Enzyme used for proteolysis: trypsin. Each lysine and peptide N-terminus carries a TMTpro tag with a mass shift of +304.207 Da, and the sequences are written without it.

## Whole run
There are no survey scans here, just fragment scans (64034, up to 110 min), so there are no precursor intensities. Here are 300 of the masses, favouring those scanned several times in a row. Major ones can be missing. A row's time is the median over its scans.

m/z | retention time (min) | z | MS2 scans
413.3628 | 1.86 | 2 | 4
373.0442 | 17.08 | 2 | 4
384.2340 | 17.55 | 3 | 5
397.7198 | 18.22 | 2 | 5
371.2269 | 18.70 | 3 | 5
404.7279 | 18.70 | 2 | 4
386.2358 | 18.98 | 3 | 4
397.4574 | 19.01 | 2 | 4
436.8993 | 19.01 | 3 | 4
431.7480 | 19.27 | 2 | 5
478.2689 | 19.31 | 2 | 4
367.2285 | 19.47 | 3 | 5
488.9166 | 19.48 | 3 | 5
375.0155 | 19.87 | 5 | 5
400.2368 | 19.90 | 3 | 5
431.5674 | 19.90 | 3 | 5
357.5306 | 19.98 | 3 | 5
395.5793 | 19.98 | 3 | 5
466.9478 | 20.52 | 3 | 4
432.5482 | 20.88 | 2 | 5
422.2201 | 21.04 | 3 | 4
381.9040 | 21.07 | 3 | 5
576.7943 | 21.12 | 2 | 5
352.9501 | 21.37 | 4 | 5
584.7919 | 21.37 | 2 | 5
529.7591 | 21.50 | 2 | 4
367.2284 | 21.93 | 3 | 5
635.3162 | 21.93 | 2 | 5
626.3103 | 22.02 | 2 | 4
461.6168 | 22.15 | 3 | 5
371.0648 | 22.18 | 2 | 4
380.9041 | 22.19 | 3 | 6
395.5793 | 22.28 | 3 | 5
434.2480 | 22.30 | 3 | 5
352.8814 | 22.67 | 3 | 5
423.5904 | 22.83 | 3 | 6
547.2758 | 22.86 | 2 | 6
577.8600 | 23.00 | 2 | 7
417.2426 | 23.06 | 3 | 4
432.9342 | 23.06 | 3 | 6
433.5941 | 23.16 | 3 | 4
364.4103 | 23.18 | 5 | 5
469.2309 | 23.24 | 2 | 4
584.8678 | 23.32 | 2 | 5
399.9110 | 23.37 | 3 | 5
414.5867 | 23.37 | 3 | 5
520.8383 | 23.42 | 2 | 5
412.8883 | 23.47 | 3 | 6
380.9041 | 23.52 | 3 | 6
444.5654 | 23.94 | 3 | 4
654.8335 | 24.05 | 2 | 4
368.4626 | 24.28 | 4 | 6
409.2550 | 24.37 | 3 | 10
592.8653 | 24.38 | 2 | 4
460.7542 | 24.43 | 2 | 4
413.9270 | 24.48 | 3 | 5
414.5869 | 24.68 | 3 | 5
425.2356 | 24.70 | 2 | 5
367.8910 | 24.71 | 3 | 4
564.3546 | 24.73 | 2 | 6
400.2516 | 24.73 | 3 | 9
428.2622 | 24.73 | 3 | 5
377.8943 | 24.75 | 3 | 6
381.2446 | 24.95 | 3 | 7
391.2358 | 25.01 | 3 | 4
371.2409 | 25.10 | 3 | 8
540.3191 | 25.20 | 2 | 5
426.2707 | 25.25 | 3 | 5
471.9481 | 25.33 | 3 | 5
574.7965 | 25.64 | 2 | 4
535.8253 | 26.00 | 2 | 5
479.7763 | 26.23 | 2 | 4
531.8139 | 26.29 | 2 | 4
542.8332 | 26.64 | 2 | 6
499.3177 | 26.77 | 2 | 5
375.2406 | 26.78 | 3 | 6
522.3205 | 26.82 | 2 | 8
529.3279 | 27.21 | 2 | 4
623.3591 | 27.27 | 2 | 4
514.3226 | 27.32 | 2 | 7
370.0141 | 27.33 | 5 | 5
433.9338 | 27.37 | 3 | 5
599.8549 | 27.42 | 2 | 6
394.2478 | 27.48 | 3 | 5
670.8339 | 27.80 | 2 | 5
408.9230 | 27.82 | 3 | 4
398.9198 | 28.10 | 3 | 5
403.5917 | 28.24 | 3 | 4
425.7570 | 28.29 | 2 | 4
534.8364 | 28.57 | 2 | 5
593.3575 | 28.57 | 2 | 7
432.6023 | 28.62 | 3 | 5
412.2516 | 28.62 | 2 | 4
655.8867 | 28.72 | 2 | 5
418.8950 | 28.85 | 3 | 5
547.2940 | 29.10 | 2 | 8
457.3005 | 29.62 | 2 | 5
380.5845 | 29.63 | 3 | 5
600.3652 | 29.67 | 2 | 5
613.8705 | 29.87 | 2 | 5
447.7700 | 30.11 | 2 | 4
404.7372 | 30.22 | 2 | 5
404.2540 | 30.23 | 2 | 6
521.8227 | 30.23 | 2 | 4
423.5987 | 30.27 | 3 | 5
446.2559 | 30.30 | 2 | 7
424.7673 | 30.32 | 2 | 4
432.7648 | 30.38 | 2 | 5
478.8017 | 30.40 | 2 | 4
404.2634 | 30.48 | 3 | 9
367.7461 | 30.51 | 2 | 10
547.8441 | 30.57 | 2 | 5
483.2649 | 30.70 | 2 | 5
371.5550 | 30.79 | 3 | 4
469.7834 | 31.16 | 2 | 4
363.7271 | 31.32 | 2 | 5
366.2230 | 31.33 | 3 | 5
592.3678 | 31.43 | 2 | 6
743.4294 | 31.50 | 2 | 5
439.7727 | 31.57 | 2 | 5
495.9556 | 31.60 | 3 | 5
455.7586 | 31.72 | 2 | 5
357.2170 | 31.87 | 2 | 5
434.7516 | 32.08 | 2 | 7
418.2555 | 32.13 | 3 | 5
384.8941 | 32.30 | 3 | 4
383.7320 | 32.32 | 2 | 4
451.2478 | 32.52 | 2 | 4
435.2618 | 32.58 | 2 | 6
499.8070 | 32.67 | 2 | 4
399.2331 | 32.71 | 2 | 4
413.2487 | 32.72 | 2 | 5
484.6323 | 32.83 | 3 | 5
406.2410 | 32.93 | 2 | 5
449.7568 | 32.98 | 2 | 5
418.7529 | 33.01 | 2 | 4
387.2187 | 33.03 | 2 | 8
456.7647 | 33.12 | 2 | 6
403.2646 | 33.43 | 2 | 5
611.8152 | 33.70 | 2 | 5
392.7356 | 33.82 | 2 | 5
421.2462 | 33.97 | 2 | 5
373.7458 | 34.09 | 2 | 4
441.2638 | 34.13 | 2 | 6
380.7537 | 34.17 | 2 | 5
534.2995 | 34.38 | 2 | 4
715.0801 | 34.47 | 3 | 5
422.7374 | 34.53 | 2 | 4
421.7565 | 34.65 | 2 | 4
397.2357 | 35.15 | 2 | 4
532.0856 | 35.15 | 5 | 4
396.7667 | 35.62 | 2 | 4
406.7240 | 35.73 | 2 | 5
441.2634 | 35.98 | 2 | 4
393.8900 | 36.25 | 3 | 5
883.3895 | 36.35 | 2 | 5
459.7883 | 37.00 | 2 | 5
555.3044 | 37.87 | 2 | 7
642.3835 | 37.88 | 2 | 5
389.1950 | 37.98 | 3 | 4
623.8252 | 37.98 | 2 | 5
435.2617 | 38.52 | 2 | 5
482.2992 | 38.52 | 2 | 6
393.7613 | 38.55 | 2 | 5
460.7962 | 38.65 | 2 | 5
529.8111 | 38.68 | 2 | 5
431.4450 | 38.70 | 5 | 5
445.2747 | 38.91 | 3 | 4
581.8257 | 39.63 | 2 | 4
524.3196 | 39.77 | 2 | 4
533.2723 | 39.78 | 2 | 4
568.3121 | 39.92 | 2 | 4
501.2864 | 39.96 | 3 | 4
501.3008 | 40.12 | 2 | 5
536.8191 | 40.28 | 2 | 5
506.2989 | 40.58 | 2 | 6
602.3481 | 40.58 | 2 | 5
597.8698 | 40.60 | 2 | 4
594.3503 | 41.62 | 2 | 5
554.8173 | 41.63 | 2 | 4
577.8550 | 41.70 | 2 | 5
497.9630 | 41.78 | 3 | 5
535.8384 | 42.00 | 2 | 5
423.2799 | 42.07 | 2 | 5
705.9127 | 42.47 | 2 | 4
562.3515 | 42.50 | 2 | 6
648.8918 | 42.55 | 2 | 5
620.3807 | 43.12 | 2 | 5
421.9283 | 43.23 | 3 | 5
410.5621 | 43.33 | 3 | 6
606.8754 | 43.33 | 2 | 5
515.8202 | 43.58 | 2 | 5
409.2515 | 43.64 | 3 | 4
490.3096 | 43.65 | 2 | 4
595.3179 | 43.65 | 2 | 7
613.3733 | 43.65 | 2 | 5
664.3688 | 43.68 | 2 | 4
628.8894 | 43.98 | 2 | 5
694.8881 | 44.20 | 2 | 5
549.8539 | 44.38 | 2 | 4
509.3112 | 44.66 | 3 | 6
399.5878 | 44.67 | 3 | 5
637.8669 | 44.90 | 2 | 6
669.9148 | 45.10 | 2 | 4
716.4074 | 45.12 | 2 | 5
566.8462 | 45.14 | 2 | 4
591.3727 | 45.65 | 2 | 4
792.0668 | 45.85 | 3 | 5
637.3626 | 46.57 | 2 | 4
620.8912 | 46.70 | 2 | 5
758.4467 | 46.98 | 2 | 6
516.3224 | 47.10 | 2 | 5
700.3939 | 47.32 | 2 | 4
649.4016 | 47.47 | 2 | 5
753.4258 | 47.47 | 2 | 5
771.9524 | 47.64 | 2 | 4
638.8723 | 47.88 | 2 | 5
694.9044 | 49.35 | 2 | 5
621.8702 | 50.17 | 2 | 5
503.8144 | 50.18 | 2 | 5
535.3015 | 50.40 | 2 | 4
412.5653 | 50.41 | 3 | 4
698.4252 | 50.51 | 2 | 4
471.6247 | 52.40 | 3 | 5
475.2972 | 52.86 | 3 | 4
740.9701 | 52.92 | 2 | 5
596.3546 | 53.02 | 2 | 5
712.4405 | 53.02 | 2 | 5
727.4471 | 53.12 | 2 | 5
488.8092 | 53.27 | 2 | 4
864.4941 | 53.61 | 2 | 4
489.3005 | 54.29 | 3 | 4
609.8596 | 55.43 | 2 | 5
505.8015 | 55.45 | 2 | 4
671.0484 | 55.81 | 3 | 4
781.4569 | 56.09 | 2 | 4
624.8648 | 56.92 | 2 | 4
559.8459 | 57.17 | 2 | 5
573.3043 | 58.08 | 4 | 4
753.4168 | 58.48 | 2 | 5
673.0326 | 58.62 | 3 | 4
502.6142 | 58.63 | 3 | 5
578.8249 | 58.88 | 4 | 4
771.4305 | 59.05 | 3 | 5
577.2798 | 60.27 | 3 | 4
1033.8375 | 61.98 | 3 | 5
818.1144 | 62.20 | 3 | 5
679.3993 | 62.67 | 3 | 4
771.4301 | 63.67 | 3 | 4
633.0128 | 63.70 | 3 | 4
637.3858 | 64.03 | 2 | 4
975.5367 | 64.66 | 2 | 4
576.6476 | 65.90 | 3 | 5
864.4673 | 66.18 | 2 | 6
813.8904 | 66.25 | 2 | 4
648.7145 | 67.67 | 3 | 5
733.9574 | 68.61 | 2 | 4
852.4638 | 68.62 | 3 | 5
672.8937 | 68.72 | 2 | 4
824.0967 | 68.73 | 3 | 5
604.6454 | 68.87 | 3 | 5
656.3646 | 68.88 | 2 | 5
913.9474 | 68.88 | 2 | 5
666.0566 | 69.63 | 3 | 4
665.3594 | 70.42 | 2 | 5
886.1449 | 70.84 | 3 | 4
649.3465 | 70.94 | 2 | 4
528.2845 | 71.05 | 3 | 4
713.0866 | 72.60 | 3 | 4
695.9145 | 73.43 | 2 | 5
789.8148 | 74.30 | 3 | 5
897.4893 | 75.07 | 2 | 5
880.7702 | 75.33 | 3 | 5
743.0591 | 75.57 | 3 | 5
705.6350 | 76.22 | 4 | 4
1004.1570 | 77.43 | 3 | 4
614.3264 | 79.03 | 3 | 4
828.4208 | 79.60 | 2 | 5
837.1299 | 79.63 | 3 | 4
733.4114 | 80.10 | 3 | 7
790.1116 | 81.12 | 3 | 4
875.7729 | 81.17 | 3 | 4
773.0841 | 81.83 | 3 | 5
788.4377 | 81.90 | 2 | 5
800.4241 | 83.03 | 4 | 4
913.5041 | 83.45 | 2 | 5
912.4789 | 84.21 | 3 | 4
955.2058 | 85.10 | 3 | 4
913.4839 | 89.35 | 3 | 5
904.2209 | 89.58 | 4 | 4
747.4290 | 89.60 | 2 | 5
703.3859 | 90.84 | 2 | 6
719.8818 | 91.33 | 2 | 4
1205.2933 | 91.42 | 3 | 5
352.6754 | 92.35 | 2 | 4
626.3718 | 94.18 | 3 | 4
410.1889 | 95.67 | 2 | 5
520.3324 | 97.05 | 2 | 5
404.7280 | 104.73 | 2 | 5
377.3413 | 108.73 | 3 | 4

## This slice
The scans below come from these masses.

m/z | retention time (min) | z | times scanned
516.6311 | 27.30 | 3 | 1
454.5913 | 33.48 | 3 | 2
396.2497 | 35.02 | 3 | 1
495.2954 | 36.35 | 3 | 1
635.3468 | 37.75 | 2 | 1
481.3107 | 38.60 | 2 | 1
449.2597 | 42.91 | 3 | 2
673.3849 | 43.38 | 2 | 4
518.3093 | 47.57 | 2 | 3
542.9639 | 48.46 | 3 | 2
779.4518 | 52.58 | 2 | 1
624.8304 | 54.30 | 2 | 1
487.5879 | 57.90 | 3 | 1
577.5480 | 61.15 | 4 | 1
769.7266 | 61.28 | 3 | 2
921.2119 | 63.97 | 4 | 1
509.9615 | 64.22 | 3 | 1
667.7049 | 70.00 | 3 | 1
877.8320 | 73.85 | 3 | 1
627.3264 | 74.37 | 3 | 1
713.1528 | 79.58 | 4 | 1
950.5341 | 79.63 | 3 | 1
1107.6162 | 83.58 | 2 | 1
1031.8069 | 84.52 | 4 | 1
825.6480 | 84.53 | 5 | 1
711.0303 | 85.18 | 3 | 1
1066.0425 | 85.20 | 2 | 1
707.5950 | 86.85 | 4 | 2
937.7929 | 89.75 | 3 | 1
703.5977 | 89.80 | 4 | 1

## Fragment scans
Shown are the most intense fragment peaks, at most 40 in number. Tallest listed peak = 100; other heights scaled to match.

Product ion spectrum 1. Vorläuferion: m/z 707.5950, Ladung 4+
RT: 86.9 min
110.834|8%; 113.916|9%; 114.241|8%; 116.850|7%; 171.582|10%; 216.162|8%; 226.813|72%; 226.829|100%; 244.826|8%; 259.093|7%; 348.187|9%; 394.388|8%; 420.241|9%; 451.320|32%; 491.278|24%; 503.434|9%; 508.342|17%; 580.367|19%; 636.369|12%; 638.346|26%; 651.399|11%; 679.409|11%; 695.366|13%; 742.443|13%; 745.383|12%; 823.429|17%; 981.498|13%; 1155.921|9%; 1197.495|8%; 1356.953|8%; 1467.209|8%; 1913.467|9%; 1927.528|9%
Possible identities:
  DAFGQASPEMAQFVDMM(+15.99)AEK [low]
  DAFGQASPEMAQFVDM(+15.99)MAEK [very low]
  DAFGQASPEM(+15.99)AQFVDMMAEK [very low]
The peaks do not settle the modification site.
Fragment annotation for the first candidate:
| m/z | ion |
|---|---|
| 451.320 | y1 |
| 638.346 | b3 |
| 491.278 | b2 |
| 580.367 | y2 |
| 823.429 | b5 |
| 981.498 | b7 |
| 695.366 | b4 |
| 651.399 | y3 |
| 420.241 | b1 |

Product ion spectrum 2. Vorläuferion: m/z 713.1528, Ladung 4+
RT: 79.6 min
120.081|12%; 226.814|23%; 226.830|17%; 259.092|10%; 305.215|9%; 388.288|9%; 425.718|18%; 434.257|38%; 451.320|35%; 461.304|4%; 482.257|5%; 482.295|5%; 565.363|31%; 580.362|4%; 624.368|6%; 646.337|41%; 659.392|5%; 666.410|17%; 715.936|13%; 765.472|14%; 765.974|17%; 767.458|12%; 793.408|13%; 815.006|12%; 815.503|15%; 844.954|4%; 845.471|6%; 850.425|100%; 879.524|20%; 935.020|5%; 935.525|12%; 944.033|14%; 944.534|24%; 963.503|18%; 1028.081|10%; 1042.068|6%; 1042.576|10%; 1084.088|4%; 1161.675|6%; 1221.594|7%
Possible identities:
  EPDFGIEEVVIRPTPVTTNK [high]
Fragment annotation:
| m/z | ion |
|---|---|
| 850.425 | b5 |
| 646.337 | b3 |
| 434.257 | b1 |
| 451.320 | y1 |
| 565.363 | y2 |
| 879.524 | y13 2+ |
| 963.503 | b6 |
| 765.974 | y11 2+ isotope |
| 666.410 | y3 |
| 815.503 | y12 2+ isotope |
| 765.472 | y11 2+ |
| 715.936 | y10 2+ |
| 793.408 | b4 |
| 935.525 | y14-NH3 2+ |
| 815.006 | y12 2+ |
| 120.081 | immonium F |
| 767.458 | y4 |
| 1042.576 | b16 2+ isotope |
| 259.092 | EE internal |
| 305.215 | tag ion |
| 1221.594 | b8 |
| 1161.675 | y8 |
| 1042.068 | b16 2+ |
| 659.392 | y9 2+ |
| 482.295 | y6 2+ |
| 844.954 | b12 2+ |
| 1084.088 | b17-NH3 2+ |

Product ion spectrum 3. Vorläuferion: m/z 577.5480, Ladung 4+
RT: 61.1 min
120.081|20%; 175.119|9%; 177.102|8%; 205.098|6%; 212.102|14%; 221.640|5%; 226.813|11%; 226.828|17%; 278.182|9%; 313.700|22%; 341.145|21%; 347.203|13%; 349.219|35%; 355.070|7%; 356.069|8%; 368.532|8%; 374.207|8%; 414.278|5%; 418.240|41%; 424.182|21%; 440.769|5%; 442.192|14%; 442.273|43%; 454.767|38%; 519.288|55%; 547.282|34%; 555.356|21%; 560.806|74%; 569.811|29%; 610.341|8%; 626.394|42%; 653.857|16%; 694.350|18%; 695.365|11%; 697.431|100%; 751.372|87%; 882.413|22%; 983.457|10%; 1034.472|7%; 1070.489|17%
Possible identities:
  HIAAPNETVSTMGFEAATR [high]
Fragment annotation:
| m/z | ion |
|---|---|
| 697.431 | b4 |
| 751.372 | y7 |
| 560.806 | b8-H2O 2+ |
| 519.288 | b7 2+ |
| 442.273 | b1 |
| 626.394 | b3 |
| 418.240 | y4 |
| 454.767 | b6 2+ |
| 349.219 | b4 2+ |
| 547.282 | y5 |
| 569.811 | b8 2+ |
| 313.700 | b3 2+ |
| 882.413 | y8 |
| 555.356 | b2 |
| 341.145 | PNE internal |
| 120.081 | immonium F |
| 694.350 | y6 |
| 1070.489 | y10 |
| 653.857 | b10-H2O 2+ |
| 212.102 | PN internal |
| 442.192 | PNET internal |
| 347.203 | y3 |
| 983.457 | y9 |
| 175.119 | y1 |
| 278.182 | b2 2+ |
| 610.341 | b9-H2O 2+ |
| 177.102 | GF-CO internal |
| 205.098 | GF internal |
| 414.278 | a1 |
| 221.640 | b1 2+ |

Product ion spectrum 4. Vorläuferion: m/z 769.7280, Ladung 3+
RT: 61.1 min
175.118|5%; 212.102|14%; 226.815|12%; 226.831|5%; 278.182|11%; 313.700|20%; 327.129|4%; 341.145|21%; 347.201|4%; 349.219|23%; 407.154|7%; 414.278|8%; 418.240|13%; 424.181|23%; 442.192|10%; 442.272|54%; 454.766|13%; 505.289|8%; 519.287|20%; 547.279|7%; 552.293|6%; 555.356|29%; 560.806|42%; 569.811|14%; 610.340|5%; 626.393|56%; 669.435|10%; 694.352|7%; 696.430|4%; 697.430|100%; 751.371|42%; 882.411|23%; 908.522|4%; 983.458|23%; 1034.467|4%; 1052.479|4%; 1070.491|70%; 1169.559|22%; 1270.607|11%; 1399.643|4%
Same neutral mass as scan 3, in a different charge state and at about the same time. Recurring here: scan 3's y3, y4, y5, y6, y7, y8, y9 and y10.
Possible identities:
  HIAAPNETVSTMGFEAATR [high]
Fragment annotation:
| m/z | ion |
|---|---|
| 697.430 | b4 |
| 1070.491 | y10 |
| 626.393 | b3 |
| 442.272 | b1 |
| 560.806 | b8-H2O 2+ |
| 751.371 | y7 |
| 555.356 | b2 |
| 882.411 | y8 |
| 983.458 | y9 |
| 349.219 | b4 2+ |
| 1169.559 | y11 |
| 341.145 | PNE internal |
| 313.700 | b3 2+ |
| 519.287 | b7 2+ |
| 569.811 | b8 2+ |
| 212.102 | PN internal |
| 418.240 | y4 |
| 454.766 | b6 2+ |
| 278.182 | b2 2+ |
| 1270.607 | y12 |
| 442.192 | PNET internal |
| 669.435 | a4 |
| 414.278 | a1 |
| 694.352 | y6 |
| 547.279 | y5 |
| 610.340 | b9-H2O 2+ |
| 175.118 | y1 |
| 1399.643 | y13 |
| 347.201 | y3 |
| 908.522 | b6 |
| 1052.479 | y10-H2O |

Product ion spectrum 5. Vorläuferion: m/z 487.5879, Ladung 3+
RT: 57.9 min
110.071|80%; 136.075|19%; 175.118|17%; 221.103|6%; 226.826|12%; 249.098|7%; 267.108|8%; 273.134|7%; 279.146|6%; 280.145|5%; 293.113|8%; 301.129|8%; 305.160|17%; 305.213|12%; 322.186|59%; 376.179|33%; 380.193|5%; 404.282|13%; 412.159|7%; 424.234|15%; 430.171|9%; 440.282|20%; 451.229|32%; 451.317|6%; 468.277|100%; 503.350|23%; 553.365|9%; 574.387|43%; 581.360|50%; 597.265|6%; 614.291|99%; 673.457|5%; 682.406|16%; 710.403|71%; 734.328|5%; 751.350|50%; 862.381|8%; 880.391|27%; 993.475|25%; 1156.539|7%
Possible identities:
  YLEHYEFR [high]
Fragment annotation:
| m/z | ion |
|---|---|
| 468.277 | b1 |
| 614.291 | y4 |
| 110.071 | immonium H |
| 710.403 | b3 |
| 322.186 | y2 |
| 751.350 | y5 |
| 581.360 | b2 |
| 376.179 | y5 2+ |
| 451.229 | y3 |
| 880.391 | y6 |
| 993.475 | y7 |
| 440.282 | a1 |
| 136.075 | immonium Y |
| 305.160 | y2-NH3 |
| 175.118 | y1 |
| 682.406 | a3 |
| 424.234 | b4 2+ |
| 305.213 | tag ion |
| 430.171 | EHY internal |
| 553.365 | a2 |
| 293.113 | YE internal |
| 301.129 | HY internal |
| 267.108 | EH internal |
| 862.381 | y6-H2O |
| 412.159 | EHY-H2O internal |
| 273.134 | HY-CO internal |
| 249.098 | EH-H2O internal |
| 597.265 | y4-NH3 |
| 734.328 | y5-NH3 |
| 380.193 | LEH internal |

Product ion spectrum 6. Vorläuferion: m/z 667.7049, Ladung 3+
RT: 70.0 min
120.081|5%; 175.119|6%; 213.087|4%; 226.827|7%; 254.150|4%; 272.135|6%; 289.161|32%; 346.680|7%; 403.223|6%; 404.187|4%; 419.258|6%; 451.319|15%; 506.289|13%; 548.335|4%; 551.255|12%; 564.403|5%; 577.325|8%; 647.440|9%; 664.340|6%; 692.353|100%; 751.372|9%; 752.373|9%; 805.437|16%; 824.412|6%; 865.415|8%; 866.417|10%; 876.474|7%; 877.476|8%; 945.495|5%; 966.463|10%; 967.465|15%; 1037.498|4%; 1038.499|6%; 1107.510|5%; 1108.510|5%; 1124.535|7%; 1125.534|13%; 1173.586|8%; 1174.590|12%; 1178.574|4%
Possible identities:
  DM(+15.99)GTVVFPDAPVK as its M+1 isotope [low]
  NVDKQTQDFAAR [very low]
The evidence is split between these peptides.
Fragment annotation for the first candidate:
| m/z | ion |
|---|---|
| 451.319 | y1 |
| 647.440 | y3 |
| 824.412 | b5 |
| 120.081 | immonium F |

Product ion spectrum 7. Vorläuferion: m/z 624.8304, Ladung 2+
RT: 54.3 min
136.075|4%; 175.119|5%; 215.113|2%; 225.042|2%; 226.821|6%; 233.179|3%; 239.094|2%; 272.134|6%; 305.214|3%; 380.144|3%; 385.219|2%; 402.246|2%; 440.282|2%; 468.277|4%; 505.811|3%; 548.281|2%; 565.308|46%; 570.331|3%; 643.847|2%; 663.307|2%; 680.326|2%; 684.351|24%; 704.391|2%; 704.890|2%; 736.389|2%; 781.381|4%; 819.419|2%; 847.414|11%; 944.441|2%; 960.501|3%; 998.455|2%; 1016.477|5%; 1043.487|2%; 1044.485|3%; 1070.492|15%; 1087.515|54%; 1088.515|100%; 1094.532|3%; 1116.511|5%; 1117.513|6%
Possible identities:
  YTDYLGGR [high]
Fragment annotation:
| m/z | ion |
|---|---|
| 565.308 | y5 |
| 684.351 | b3 |
| 847.414 | b4 |
| 272.134 | y3-NH3 |
| 175.119 | y1 |
| 781.381 | y7 |
| 468.277 | b1 |
| 136.075 | immonium Y |
| 960.501 | b5 |
| 305.214 | tag ion |
| 380.144 | TDY internal |
| 402.246 | y4 |
| 440.282 | a1 |
| 385.219 | y4-NH3 |
| 663.307 | y6-NH3 |
| 819.419 | a4 |
| 548.281 | y5-NH3 |
| 215.113 | y2-NH3 |

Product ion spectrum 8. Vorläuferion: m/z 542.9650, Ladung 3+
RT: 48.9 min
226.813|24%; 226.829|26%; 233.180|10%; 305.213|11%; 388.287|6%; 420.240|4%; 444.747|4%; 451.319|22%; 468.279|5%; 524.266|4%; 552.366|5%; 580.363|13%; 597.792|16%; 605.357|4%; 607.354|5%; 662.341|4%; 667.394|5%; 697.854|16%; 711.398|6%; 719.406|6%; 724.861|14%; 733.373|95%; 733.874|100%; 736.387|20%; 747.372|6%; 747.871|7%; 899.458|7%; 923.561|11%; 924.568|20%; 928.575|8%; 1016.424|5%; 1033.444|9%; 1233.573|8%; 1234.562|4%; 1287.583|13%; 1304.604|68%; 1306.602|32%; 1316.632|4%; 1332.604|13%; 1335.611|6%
Possible identities:
  YREYMEK [fairly high]
Fragment annotation:
| m/z | ion |
|---|---|
| 451.319 | y1 |
| 580.363 | y2 |
| 305.213 | tag ion |
| 899.458 | b4-NH3 |
| 711.398 | y3 |
| 468.279 | b1 |
| 607.354 | b2-NH3 |
| 524.266 | b5 2+ |

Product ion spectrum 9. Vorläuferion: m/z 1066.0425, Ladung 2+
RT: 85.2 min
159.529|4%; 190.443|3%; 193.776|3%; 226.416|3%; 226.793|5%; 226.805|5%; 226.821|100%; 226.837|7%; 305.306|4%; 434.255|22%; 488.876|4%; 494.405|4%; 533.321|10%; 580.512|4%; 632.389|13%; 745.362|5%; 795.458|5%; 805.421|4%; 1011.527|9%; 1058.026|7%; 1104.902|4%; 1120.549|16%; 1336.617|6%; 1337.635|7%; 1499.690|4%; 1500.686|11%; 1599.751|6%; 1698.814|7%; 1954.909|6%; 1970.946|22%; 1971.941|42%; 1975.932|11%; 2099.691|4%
Possible identities:
  EVVYTDWEQVANFAR [fairly high]
Fragment annotation:
| m/z | ion |
|---|---|
| 434.255 | b1 |
| 1120.549 | y9 |
| 632.389 | b3 |
| 533.321 | b2 |
| 1011.527 | b6 |
| 1336.617 | y11 |
| 795.458 | b4 |
| 805.421 | y7 |
| 1499.690 | y12 |

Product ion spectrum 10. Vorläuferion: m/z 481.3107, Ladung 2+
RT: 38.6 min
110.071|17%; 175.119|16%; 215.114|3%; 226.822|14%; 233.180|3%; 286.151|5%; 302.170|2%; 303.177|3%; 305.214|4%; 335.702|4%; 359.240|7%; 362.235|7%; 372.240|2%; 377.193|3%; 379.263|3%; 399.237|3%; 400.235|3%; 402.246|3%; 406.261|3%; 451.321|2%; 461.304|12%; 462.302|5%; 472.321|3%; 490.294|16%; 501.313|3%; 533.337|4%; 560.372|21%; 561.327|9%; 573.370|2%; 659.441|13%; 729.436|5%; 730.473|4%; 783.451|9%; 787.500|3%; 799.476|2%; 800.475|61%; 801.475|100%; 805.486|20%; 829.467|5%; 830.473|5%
Possible identities:
  GVVVAGR [high]
Fragment annotation:
| m/z | ion |
|---|---|
| 560.372 | b3 |
| 175.119 | y1 |
| 659.441 | b4 |
| 461.304 | b2 |
| 362.235 | b1 |
| 286.151 | y3-NH3 |
| 305.214 | tag ion |
| 730.473 | b5 |
| 402.246 | y4 |
| 303.177 | y3 |
| 215.114 | y2-NH3 |
| 787.500 | b6 |
| 501.313 | y5 |

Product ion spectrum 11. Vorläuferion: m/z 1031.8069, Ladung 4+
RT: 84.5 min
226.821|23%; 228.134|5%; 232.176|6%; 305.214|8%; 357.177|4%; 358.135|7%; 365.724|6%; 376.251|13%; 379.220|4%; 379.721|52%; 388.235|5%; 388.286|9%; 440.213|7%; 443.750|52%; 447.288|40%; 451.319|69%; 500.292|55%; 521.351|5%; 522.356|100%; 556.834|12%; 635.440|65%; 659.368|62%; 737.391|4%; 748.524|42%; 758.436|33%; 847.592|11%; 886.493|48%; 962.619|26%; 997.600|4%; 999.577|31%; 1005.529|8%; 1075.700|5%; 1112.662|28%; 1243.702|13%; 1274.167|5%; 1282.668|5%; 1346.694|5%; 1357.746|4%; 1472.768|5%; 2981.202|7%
Possible identities:
  AAPDVQLLMNDSQNDQSKQNDQIDVLLAK [high]
Fragment annotation:
| m/z | ion |
|---|---|
| 522.356 | y2 |
| 451.319 | y1 |
| 635.440 | y3 |
| 659.368 | b4 |
| 886.493 | b6 |
| 748.524 | y4 |
| 447.288 | b2 |
| 758.436 | b5 |
| 999.577 | b7 |
| 1112.662 | b8 |
| 962.619 | y6 |
| 376.251 | b1 |
| 1243.702 | b9 |
| 847.592 | y5 |
| 305.214 | tag ion |
| 440.213 | PDVQ internal |
| 358.135 | QND internal |
| 1472.768 | b11 |
| 1075.700 | y7 |
| 228.134 | VQ internal |
| 1282.668 | b18 2+ |
| 1346.694 | b19 2+ |
| 357.177 | DQI internal |
| 1357.746 | b10 |

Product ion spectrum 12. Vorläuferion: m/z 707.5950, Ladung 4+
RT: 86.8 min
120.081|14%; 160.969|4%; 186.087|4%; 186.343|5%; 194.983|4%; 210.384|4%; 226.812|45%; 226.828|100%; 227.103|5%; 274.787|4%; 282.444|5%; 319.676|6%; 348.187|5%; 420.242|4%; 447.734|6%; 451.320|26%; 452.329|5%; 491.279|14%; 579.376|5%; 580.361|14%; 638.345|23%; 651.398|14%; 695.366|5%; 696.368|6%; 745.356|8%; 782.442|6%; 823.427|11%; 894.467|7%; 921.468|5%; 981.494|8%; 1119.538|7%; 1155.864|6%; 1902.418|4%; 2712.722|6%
Possible identities:
  DAFGQASPEMAQFVDM(+15.99)MAEK [low]
  DAFGQASPEM(+15.99)AQFVDMMAEK [low]
The peaks do not settle the modification site.
Fragment annotation for the first candidate:
| m/z | ion |
|---|---|
| 451.320 | y1 |
| 638.345 | b3 |
| 580.361 | y2 |
| 651.398 | y3 |
| 120.081 | immonium F |
| 491.279 | b2 |
| 823.427 | b5 |
| 981.494 | b7 |
| 894.467 | b6 |
| 782.442 | y4 |
| 695.366 | b4 |
| 420.242 | b1 |

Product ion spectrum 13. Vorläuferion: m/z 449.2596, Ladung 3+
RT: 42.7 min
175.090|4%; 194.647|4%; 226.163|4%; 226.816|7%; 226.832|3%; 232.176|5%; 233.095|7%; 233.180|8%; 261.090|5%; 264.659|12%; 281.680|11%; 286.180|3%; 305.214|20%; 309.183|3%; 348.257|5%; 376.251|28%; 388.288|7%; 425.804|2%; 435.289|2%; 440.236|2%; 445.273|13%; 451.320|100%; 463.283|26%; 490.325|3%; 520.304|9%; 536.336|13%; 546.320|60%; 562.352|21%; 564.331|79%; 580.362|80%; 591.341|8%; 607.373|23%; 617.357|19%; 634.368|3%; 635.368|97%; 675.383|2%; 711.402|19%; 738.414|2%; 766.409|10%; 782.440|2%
Possible identities:
  ASTAMEK [high]
Fragment annotation:
| m/z | ion |
|---|---|
| 451.320 | y1 |
| 635.368 | b4 |
| 580.362 | y2 |
| 564.331 | b3 |
| 546.320 | b3-H2O |
| 376.251 | b1 |
| 463.283 | b2 |
| 607.373 | a4 |
| 562.352 | y2-H2O |
| 305.214 | tag ion |
| 617.357 | b4-H2O |
| 711.402 | y3 |
| 536.336 | a3 |
| 445.273 | b2-H2O |
| 281.680 | y2-H2O 2+ |
| 766.409 | b5 |
| 233.095 | ME-CO internal |
| 348.257 | a1 |
| 261.090 | ME internal |
| 226.163 | y1 2+ |
| 435.289 | a2 |
| 738.414 | a5 |
| 782.440 | y4 |

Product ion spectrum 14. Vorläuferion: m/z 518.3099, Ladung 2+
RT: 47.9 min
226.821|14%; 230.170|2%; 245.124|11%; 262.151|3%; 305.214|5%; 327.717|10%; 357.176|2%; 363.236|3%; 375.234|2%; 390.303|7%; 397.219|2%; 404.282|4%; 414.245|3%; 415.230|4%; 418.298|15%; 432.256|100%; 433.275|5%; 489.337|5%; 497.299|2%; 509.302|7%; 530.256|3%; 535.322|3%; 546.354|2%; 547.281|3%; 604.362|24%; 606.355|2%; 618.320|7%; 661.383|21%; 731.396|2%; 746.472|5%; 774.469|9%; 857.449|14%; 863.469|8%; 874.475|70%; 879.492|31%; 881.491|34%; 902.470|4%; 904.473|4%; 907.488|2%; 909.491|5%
Possible identities:
  IADGLSR [high]
Fragment annotation:
| m/z | ion |
|---|---|
| 432.256 | y4 |
| 604.362 | b3 |
| 661.383 | b4 |
| 418.298 | b1 |
| 245.124 | y2-NH3 |
| 774.469 | b5 |
| 618.320 | y6 |
| 509.302 | parent-H2O 2+ |
| 390.303 | a1 |
| 305.214 | tag ion |
| 746.472 | a5 |
| 489.337 | b2 |
| 415.230 | y4-NH3 |
| 262.151 | y2 |
| 530.256 | y5-NH3 |
| 547.281 | y5 |
| 414.245 | y4-H2O |
| 375.234 | y3 |
| 357.176 | ADGL internal |

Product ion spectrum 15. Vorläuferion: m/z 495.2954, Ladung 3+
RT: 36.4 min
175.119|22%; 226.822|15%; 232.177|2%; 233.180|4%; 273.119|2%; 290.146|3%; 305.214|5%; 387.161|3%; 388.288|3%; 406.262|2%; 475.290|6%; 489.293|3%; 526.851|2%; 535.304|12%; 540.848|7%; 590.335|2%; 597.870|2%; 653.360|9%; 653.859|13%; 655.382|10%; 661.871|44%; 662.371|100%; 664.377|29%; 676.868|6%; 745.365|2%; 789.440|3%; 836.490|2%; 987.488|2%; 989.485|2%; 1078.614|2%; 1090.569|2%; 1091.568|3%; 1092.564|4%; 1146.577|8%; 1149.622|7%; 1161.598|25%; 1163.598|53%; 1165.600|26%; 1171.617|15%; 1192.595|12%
Possible identities:
  TELKNDR [high]
Fragment annotation:
| m/z | ion |
|---|---|
| 175.119 | y1 |
| 535.304 | b2 |
| 655.382 | b6 2+ |
| 540.848 | b4 2+ |
| 475.290 | y5 2+ |
| 305.214 | tag ion |
| 387.161 | y3-NH3 |
| 489.293 | parent-H2O 3+ |
| 290.146 | y2 |
| 406.262 | b1 |
| 597.870 | b5 2+ |
| 1078.614 | y6 |
| 273.119 | y2-NH3 |
| 836.490 | y4 |

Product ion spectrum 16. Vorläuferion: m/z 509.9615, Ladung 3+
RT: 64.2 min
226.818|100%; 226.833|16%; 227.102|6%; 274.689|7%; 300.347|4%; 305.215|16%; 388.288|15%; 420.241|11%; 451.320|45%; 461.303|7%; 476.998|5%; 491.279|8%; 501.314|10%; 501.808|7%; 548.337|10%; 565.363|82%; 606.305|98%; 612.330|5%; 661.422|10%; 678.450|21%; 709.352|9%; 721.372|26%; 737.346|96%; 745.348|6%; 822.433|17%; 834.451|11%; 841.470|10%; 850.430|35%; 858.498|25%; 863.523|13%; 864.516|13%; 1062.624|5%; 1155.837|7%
Possible identities:
  DADMLINK [high]
Fragment annotation:
| m/z | ion |
|---|---|
| 606.305 | b3 |
| 737.346 | b4 |
| 565.363 | y2 |
| 451.320 | y1 |
| 850.430 | b5 |
| 678.450 | y3 |
| 822.433 | a5 |
| 305.215 | tag ion |
| 420.241 | b1 |
| 548.337 | y2-NH3 |
| 661.422 | y3-NH3 |
| 709.352 | a4 |
| 491.279 | b2 |

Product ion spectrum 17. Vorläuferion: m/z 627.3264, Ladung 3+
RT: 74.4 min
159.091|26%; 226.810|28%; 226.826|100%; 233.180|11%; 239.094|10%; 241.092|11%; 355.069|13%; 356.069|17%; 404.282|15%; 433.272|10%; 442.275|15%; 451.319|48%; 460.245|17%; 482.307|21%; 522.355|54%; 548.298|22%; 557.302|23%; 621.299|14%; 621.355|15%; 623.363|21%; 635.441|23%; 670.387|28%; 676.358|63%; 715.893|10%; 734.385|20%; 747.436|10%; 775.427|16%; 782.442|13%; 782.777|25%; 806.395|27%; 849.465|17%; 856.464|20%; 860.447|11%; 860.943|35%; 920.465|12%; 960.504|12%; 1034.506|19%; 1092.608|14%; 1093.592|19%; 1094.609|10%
Possible identities:
  QDAGVGQWIDLM(+15.99)AR [high]
Fragment annotation:
| m/z | ion |
|---|---|
| 676.358 | b4 |
| 670.387 | y6-CH4SO |
| 159.091 | immonium W |
| 557.302 | y5-CH4SO |
| 548.298 | b2 |
| 734.385 | y6 |
| 856.464 | y7-CH4SO |
| 775.427 | b5 |
| 442.275 | y4-CH4SO |
| 621.299 | y5 |
| 920.465 | y7 |
| 960.504 | b7 |
| 747.436 | a5 |
| 433.272 | b1 |

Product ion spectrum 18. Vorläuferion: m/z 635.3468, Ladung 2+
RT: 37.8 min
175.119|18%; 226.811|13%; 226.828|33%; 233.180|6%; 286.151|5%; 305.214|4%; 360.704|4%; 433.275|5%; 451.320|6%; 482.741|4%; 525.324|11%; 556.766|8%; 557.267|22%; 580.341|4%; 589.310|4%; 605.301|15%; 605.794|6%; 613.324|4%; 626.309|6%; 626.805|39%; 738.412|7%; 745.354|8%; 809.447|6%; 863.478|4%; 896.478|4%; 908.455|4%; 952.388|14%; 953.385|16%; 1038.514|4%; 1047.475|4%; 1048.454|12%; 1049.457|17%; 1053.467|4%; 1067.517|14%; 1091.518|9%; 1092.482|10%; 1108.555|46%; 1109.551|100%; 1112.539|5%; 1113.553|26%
Possible identities:
  GAFTGASAQR [fairly high]
Fragment annotation:
| m/z | ion |
|---|---|
| 175.119 | y1 |
| 738.412 | b5 |
| 809.447 | b6 |
| 286.151 | y2-NH3 |
| 433.275 | b2 |
| 580.341 | b3 |
| 305.214 | tag ion |
| 589.310 | y6 |
| 908.455 | y9 |
| 896.478 | b7 |

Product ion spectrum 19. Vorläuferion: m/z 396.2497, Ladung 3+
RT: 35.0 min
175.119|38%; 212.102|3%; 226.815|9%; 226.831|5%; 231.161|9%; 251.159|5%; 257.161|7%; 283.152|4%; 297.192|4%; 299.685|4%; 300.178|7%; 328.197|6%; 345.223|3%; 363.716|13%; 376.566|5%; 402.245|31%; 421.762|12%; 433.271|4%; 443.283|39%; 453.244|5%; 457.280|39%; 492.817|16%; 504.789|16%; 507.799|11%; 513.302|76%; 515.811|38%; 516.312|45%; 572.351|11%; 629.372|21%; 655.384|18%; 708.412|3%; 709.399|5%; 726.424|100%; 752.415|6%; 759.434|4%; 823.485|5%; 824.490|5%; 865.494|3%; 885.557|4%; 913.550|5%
Possible identities:
  RPGGLGAVR [high]
Fragment annotation:
| m/z | ion |
|---|---|
| 726.424 | y8 |
| 457.280 | b7 2+ |
| 175.119 | y1 |
| 402.245 | y4 |
| 629.372 | y7 |
| 655.384 | b4-NH3 |
| 363.716 | y8 2+ |
| 421.762 | b6 2+ |
| 572.351 | y6 |
| 231.161 | b1 2+ |
| 257.161 | y2-NH3 |
| 328.197 | y3-NH3 |
| 709.399 | y8-NH3 |
| 453.244 | PGGLGA internal |
| 913.550 | b7 |
| 299.685 | b3-NH3 2+ |
| 885.557 | a7 |
| 345.223 | y3 |
| 212.102 | PGG internal |

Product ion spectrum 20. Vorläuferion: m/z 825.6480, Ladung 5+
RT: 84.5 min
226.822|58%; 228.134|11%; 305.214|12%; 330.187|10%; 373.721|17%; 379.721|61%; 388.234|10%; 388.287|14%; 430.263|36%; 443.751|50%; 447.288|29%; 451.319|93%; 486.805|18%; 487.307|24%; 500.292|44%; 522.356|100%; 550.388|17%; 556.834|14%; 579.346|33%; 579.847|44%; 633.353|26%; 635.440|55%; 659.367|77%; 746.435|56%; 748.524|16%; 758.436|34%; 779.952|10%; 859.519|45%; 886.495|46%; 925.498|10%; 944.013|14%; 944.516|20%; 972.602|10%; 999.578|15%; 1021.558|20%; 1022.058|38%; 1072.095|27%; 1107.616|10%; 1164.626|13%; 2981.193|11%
The same neutral mass as scan 11, in a different charge state and at about the same time. Recurring here: scan 11's b4, b5, b6, b7, y1, y2, y3 and y4.
Possible identities:
  AAPDVQLLMNDSQNDQSKQNDQIDVLLAK [fairly high]
Fragment annotation:
| m/z | ion |
|---|---|
| 522.356 | y2 |
| 451.319 | y1 |
| 659.367 | b4 |
| 635.440 | y3 |
| 886.495 | b6 |
| 758.436 | b5 |
| 447.288 | b2 |
| 748.524 | y4 |
| 999.578 | b7 |
| 305.214 | tag ion |

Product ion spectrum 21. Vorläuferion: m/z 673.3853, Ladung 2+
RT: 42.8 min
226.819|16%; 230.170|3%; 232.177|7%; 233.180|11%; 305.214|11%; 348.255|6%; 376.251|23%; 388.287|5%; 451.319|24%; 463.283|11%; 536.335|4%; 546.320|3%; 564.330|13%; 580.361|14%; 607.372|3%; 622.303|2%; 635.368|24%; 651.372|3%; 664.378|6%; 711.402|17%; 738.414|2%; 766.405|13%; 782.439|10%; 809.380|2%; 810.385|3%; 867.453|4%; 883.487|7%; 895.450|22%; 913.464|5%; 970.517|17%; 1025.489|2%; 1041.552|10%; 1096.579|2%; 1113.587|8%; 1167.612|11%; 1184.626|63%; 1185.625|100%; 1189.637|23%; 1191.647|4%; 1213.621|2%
Same neutral mass as scan 13, in a different charge state and at about the same time. Recurring here: that scan's b2, b3, b4, b5, y1, y2, y3 and y4.
Possible identities:
  ASTAMEK [high]
Fragment annotation:
| m/z | ion |
|---|---|
| 451.319 | y1 |
| 635.368 | b4 |
| 376.251 | b1 |
| 895.450 | b6 |
| 970.517 | y6 |
| 711.402 | y3 |
| 580.361 | y2 |
| 564.330 | b3 |
| 766.405 | b5 |
| 305.214 | tag ion |
| 463.283 | b2 |
| 782.439 | y4 |
| 883.487 | y5 |
| 348.255 | a1 |
| 664.378 | parent-H2O 2+ |
| 867.453 | a6 |
| 536.335 | a3 |
| 607.372 | a4 |
| 546.320 | b3-H2O |
| 738.414 | a5 |

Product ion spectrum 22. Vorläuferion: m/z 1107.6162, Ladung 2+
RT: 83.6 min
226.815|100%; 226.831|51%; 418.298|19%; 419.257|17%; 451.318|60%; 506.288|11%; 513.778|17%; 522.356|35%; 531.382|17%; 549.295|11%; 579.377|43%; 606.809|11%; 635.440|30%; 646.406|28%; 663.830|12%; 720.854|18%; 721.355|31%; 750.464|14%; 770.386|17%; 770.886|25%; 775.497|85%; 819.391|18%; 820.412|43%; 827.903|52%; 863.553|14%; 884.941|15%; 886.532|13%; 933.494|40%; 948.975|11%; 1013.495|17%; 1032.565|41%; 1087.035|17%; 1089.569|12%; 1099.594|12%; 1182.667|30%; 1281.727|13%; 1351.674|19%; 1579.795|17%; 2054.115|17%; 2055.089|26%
Possible identities:
  NSQGELVGFDIDLAK [high]
Fragment annotation:
| m/z | ion |
|---|---|
| 451.318 | y1 |
| 820.412 | b5 |
| 1032.565 | b7 |
| 933.494 | b6 |
| 522.356 | y2 |
| 1182.667 | y8 |
| 635.440 | y3 |
| 1351.674 | b10 |
| 419.257 | b1 |
| 1579.795 | b12 |
| 863.553 | y5 |
| 750.464 | y4 |
| 1281.727 | y9 |
| 1089.569 | b8 |
| 506.288 | b2 |

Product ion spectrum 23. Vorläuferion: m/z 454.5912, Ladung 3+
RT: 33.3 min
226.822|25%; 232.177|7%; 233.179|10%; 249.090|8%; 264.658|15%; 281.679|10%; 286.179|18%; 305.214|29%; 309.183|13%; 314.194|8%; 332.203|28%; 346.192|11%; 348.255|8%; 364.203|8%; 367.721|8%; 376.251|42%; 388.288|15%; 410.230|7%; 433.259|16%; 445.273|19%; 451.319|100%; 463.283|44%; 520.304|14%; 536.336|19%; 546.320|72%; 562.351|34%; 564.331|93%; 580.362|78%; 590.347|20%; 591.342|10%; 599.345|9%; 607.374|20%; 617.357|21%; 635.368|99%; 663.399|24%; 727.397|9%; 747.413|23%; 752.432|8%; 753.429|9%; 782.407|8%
Against scan 13, the neutral mass is about 15.99 Da heavier. Recurring here: scan 13's b1, b2, b3, b4, y1 and y2. Shifted by that mass: scan 13's b5 to 782.407, y3 to 727.397.
Possible identities:
  ASTAM(+15.99)EK [high]
Fragment annotation:
| m/z | ion |
|---|---|
| 451.319 | y1 |
| 635.368 | b4 |
| 564.331 | b3 |
| 580.362 | y2 |
| 546.320 | b3-H2O |
| 463.283 | b2 |
| 376.251 | b1 |
| 562.351 | y2-H2O |
| 305.214 | tag ion |
| 332.203 | y3-CH4SO 2+ |
| 663.399 | y3-CH4SO |
| 617.357 | b4-H2O |
| 607.374 | a4 |
| 445.273 | b2-H2O |
| 536.336 | a3 |
| 433.259 | parent-CH4SO 3+ |
| 281.679 | y2-H2O 2+ |
| 727.397 | y3 |
| 348.255 | a1 |
| 782.407 | b5 |
| 364.203 | y3 2+ |

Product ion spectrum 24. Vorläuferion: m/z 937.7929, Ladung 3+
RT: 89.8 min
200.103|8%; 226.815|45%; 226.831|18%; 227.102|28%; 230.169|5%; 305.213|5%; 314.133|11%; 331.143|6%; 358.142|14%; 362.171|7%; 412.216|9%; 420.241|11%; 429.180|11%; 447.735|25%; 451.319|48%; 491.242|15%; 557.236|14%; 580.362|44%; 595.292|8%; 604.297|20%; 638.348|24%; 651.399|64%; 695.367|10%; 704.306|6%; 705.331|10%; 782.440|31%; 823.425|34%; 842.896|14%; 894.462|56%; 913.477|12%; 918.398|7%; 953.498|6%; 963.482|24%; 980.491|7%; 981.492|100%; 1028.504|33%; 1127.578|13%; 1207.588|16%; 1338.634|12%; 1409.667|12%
Possible identities:
  DAFGQASPEMAQFVDMMAEK [high]
Fragment annotation:
| m/z | ion |
|---|---|
| 981.492 | b7 |
| 651.399 | y3 |
| 894.462 | b6 |
| 451.319 | y1 |
| 580.362 | y2 |
| 823.425 | b5 |
| 1028.504 | y6 |
| 782.440 | y4 |
| 227.102 | PE internal |
| 638.348 | b3 |
| 963.482 | b7-H2O |
| 1207.588 | b9 |
| 358.142 | PEM internal |
| 557.236 | PEMAQ internal |
| 1127.578 | y7 |
| 1409.667 | b11 |
| 913.477 | y5 |
| 1338.634 | b10 |
| 429.180 | PEMA internal |
| 420.241 | b1 |
| 314.133 | SPE internal |
| 695.367 | b4 |
| 200.103 | QA internal |
| 362.171 | FVD internal |
| 331.143 | MAQ internal |
| 953.498 | a7 |
| 704.306 | PEMAQF internal |
| 305.213 | tag ion |

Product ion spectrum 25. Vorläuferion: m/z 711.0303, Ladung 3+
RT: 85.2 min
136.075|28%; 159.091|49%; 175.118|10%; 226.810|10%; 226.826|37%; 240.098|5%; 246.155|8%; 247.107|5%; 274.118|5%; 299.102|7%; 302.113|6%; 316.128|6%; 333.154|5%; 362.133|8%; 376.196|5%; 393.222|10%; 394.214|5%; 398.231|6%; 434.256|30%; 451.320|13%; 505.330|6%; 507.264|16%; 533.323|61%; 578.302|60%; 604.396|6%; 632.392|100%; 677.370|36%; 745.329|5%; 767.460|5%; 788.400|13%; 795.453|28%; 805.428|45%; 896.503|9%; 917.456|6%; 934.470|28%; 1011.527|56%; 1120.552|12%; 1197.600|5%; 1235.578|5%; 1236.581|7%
The same neutral mass as scan 9, in a different charge state and at about the same time. The peaks in common include that scan's b1, b2, b3, b4, b6, y7 and y9.
Possible identities:
  EVVYTDWEQVANFAR [high]
Fragment annotation:
| m/z | ion |
|---|---|
| 632.392 | b3 |
| 533.323 | b2 |
| 578.302 | y5 |
| 1011.527 | b6 |
| 159.091 | immonium W |
| 805.428 | y7 |
| 677.370 | y6 |
| 434.256 | b1 |
| 934.470 | y8 |
| 136.075 | immonium Y |
| 795.453 | b4 |
| 507.264 | y4 |
| 788.400 | y7-NH3 |
| 1120.552 | y9 |
| 175.118 | y1 |
| 393.222 | y3 |
| 896.503 | b5 |
| 246.155 | y2 |
| 1236.581 | y10 isotope |
| 505.330 | a2 |
| 316.128 | WE internal |
| 604.396 | a3 |
| 302.113 | DW internal |
| 274.118 | DW-CO internal |
| 1235.578 | y10 |
| 333.154 | ANF internal |
| 376.196 | y3-NH3 |
| 1197.600 | b7 |
| 767.460 | a4 |

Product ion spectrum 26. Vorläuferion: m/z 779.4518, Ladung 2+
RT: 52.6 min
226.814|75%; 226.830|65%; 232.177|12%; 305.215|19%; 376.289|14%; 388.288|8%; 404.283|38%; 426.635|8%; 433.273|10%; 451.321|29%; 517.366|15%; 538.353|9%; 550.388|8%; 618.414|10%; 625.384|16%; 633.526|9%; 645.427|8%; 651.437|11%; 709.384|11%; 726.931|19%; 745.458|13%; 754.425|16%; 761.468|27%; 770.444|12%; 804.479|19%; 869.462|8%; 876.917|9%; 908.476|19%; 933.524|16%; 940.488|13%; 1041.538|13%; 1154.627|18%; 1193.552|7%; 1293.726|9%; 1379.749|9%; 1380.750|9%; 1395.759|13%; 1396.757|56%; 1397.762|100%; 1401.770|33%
Possible identities:
  VLTADESKS [high]
Fragment annotation:
| m/z | ion |
|---|---|
| 404.283 | b1 |
| 305.215 | tag ion |
| 804.479 | b5 |
| 726.931 | b8 2+ |
| 1154.627 | y8 |
| 754.425 | y4 |
| 625.384 | y3 |
| 933.524 | b6 |
| 517.366 | b2 |
| 376.289 | a1 |
| 1041.538 | y7 |
| 940.488 | y6 |
| 770.444 | parent-H2O 2+ |
| 618.414 | b3 |
| 538.353 | y2 |

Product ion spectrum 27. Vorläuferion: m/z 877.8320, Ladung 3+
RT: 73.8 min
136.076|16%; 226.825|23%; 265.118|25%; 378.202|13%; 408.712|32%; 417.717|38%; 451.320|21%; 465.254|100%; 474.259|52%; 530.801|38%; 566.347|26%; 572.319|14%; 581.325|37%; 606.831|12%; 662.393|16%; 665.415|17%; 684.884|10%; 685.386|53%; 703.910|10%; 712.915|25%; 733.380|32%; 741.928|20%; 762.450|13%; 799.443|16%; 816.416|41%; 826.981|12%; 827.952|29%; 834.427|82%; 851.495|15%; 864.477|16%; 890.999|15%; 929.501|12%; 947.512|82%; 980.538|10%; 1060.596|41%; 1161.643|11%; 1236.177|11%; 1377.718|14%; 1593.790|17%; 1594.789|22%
Possible identities:
  KLNTEETVQEWVDK [high]
Fragment annotation:
| m/z | ion |
|---|---|
| 834.427 | y11 2+ |
| 566.347 | y2 |
| 712.915 | b7 2+ |
| 451.320 | y1 |
| 665.415 | y3 |
| 662.393 | b6 2+ |
| 851.495 | y4 |
| 890.999 | b10 2+ |
| 762.450 | b8 2+ |
| 703.910 | b7-H2O 2+ |
| 980.538 | y5 |

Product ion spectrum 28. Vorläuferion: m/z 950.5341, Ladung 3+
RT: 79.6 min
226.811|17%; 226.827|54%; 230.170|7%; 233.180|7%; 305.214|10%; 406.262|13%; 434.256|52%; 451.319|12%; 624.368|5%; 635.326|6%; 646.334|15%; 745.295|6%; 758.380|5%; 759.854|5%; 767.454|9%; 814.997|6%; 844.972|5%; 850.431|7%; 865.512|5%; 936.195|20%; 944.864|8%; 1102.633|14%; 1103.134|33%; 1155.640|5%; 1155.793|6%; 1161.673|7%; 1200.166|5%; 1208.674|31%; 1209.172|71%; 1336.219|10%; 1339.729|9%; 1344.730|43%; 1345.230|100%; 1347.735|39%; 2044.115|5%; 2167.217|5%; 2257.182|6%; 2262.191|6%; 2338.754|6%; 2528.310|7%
Same neutral mass as scan 2, at another charge and at about the same time. Recurring here: that scan's b1, b3, b5, b12 2+, y1, y4, y8 and y12 2+.
Possible identities:
  EPDFGIEEVVIRPTPVTTNK [fairly high]
Fragment annotation:
| m/z | ion |
|---|---|
| 1209.172 | y19 2+ isotope |
| 434.256 | b1 |
| 1103.134 | y17 2+ isotope |
| 1208.674 | y19 2+ |
| 646.334 | b3 |
| 1102.633 | y17 2+ |
| 406.262 | a1 |
| 451.319 | y1 |
| 305.214 | tag ion |
| 767.454 | y4 |
| 944.864 | parent-NH3 3+ |
| 850.431 | b5 |
| 1161.673 | y8 |
| 814.997 | y12 2+ |
| 1200.166 | b19 2+ |
| 844.972 | b12 2+ |

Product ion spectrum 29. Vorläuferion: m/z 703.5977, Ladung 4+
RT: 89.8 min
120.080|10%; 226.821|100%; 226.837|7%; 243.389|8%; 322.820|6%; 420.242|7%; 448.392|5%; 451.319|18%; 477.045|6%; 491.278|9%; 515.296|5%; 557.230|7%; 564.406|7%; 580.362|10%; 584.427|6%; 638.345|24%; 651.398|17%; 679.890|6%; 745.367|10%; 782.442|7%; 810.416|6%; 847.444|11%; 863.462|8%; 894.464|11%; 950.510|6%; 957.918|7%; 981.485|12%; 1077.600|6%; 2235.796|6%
Same neutral mass as scan 24, at another charge and at about the same time. Recurring here: that scan's b1, b3, b6, b7, y1, y2, y3 and y4.
Possible identities:
  DAFGQASPEMAQFVDMMAEK [fairly high]
Fragment annotation:
| m/z | ion |
|---|---|
| 638.345 | b3 |
| 451.319 | y1 |
| 651.398 | y3 |
| 981.485 | b7 |
| 894.464 | b6 |
| 120.080 | immonium F |
| 580.362 | y2 |
| 491.278 | b2 |
| 782.442 | y4 |
| 420.242 | b1 |

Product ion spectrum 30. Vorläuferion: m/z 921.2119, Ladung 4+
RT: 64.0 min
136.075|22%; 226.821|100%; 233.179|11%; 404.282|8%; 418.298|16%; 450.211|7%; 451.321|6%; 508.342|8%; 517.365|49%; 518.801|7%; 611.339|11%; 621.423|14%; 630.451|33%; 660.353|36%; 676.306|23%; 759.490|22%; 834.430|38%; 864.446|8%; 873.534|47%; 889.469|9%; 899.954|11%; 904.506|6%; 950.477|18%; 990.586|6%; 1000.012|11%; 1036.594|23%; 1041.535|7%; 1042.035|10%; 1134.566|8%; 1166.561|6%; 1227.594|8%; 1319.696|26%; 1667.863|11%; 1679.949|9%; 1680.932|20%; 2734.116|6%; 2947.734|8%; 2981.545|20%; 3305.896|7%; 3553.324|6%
Possible identities:
  LVIENYQGEGEM(+15.99)VTMPNHPNKPEMGSR [high]
Fragment annotation:
| m/z | ion |
|---|---|
| 517.365 | b2 |
| 873.534 | b5 |
| 834.430 | y12 2+ |
| 660.353 | y9 2+ |
| 630.451 | b3 |
| 1319.696 | y9 |
| 1036.594 | b6 |
| 676.306 | y6 |
| 759.490 | b4 |
| 136.075 | immonium Y |
| 950.477 | y14 2+ |
| 418.298 | b1 |
| 1000.012 | y15 2+ |
| 1667.863 | y12 |
| 899.954 | y13 2+ |
| 1134.566 | y18-CH4SO 2+ |
| 450.211 | y4 |
| 1166.561 | y18 2+ |

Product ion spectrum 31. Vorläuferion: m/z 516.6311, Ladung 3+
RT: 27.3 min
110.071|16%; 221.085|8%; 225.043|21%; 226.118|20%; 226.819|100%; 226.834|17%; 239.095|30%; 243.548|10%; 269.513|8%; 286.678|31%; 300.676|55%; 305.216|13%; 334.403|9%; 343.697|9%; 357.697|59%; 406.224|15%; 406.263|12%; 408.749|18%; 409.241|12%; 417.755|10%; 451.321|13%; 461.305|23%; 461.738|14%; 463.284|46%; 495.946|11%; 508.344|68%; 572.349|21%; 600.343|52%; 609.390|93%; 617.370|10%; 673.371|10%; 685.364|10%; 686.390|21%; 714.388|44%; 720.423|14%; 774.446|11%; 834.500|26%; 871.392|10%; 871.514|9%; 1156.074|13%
Possible identities:
  TGHNPQTGK [medium]
Fragment annotation:
| m/z | ion |
|---|---|
| 609.390 | y3 |
| 508.344 | y2 |
| 357.697 | b4 2+ |
| 300.676 | b3 2+ |
| 600.343 | b3 |
| 463.284 | b2 |
| 714.388 | b4 |
| 834.500 | y5 |
| 572.349 | a3 |
| 686.390 | a4 |
| 226.118 | PQ internal |
| 408.749 | y5-H2O 2+ |
| 110.071 | immonium H |
| 406.224 | b5 2+ |
| 720.423 | y4-NH3 |
| 461.738 | b6-NH3 2+ |
| 451.321 | y1 |
| 305.216 | tag ion |
| 406.263 | b1 |
| 409.241 | y5-NH3 2+ |
| 774.446 | parent 2+ |
| 417.755 | y5 2+ |

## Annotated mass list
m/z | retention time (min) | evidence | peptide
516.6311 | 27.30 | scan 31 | TGHNPQTGK (uncertain)
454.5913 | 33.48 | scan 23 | ASTAM(+15.99)EK
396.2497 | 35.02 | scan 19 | RPGGLGAVR
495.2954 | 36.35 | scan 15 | TELKNDR
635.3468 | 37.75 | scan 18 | GAFTGASAQR
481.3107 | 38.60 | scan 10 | GVVVAGR
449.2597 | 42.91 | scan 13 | ASTAMEK
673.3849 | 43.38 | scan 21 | ASTAMEK
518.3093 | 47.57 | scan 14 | IADGLSR
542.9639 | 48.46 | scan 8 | YREYMEK
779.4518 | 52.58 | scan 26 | VLTADESKS
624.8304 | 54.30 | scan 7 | YTDYLGGR
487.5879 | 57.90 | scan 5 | YLEHYEFR
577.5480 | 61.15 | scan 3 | HIAAPNETVSTMGFEAATR
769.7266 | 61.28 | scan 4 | HIAAPNETVSTMGFEAATR
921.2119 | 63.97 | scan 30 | LVIENYQGEGEM(+15.99)VTMPNHPNKPEMGSR
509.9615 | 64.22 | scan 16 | DADMLINK
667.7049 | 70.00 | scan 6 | DM(+15.99)GTVVFPDAPVK as its M+1 isotope (only a guess)
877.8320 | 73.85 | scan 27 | KLNTEETVQEWVDK
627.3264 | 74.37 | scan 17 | QDAGVGQWIDLM(+15.99)AR
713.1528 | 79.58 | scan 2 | EPDFGIEEVVIRPTPVTTNK
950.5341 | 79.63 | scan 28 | EPDFGIEEVVIRPTPVTTNK
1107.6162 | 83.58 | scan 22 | NSQGELVGFDIDLAK
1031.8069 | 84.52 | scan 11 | AAPDVQLLMNDSQNDQSKQNDQIDVLLAK
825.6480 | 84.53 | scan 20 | AAPDVQLLMNDSQNDQSKQNDQIDVLLAK
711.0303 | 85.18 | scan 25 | EVVYTDWEQVANFAR
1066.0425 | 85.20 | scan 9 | EVVYTDWEQVANFAR
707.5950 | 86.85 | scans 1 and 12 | DAFGQASPEMAQFVDM(+15.99)MAEK (site uncertain)
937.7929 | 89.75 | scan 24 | DAFGQASPEMAQFVDMMAEK
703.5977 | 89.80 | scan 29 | DAFGQASPEMAQFVDMMAEK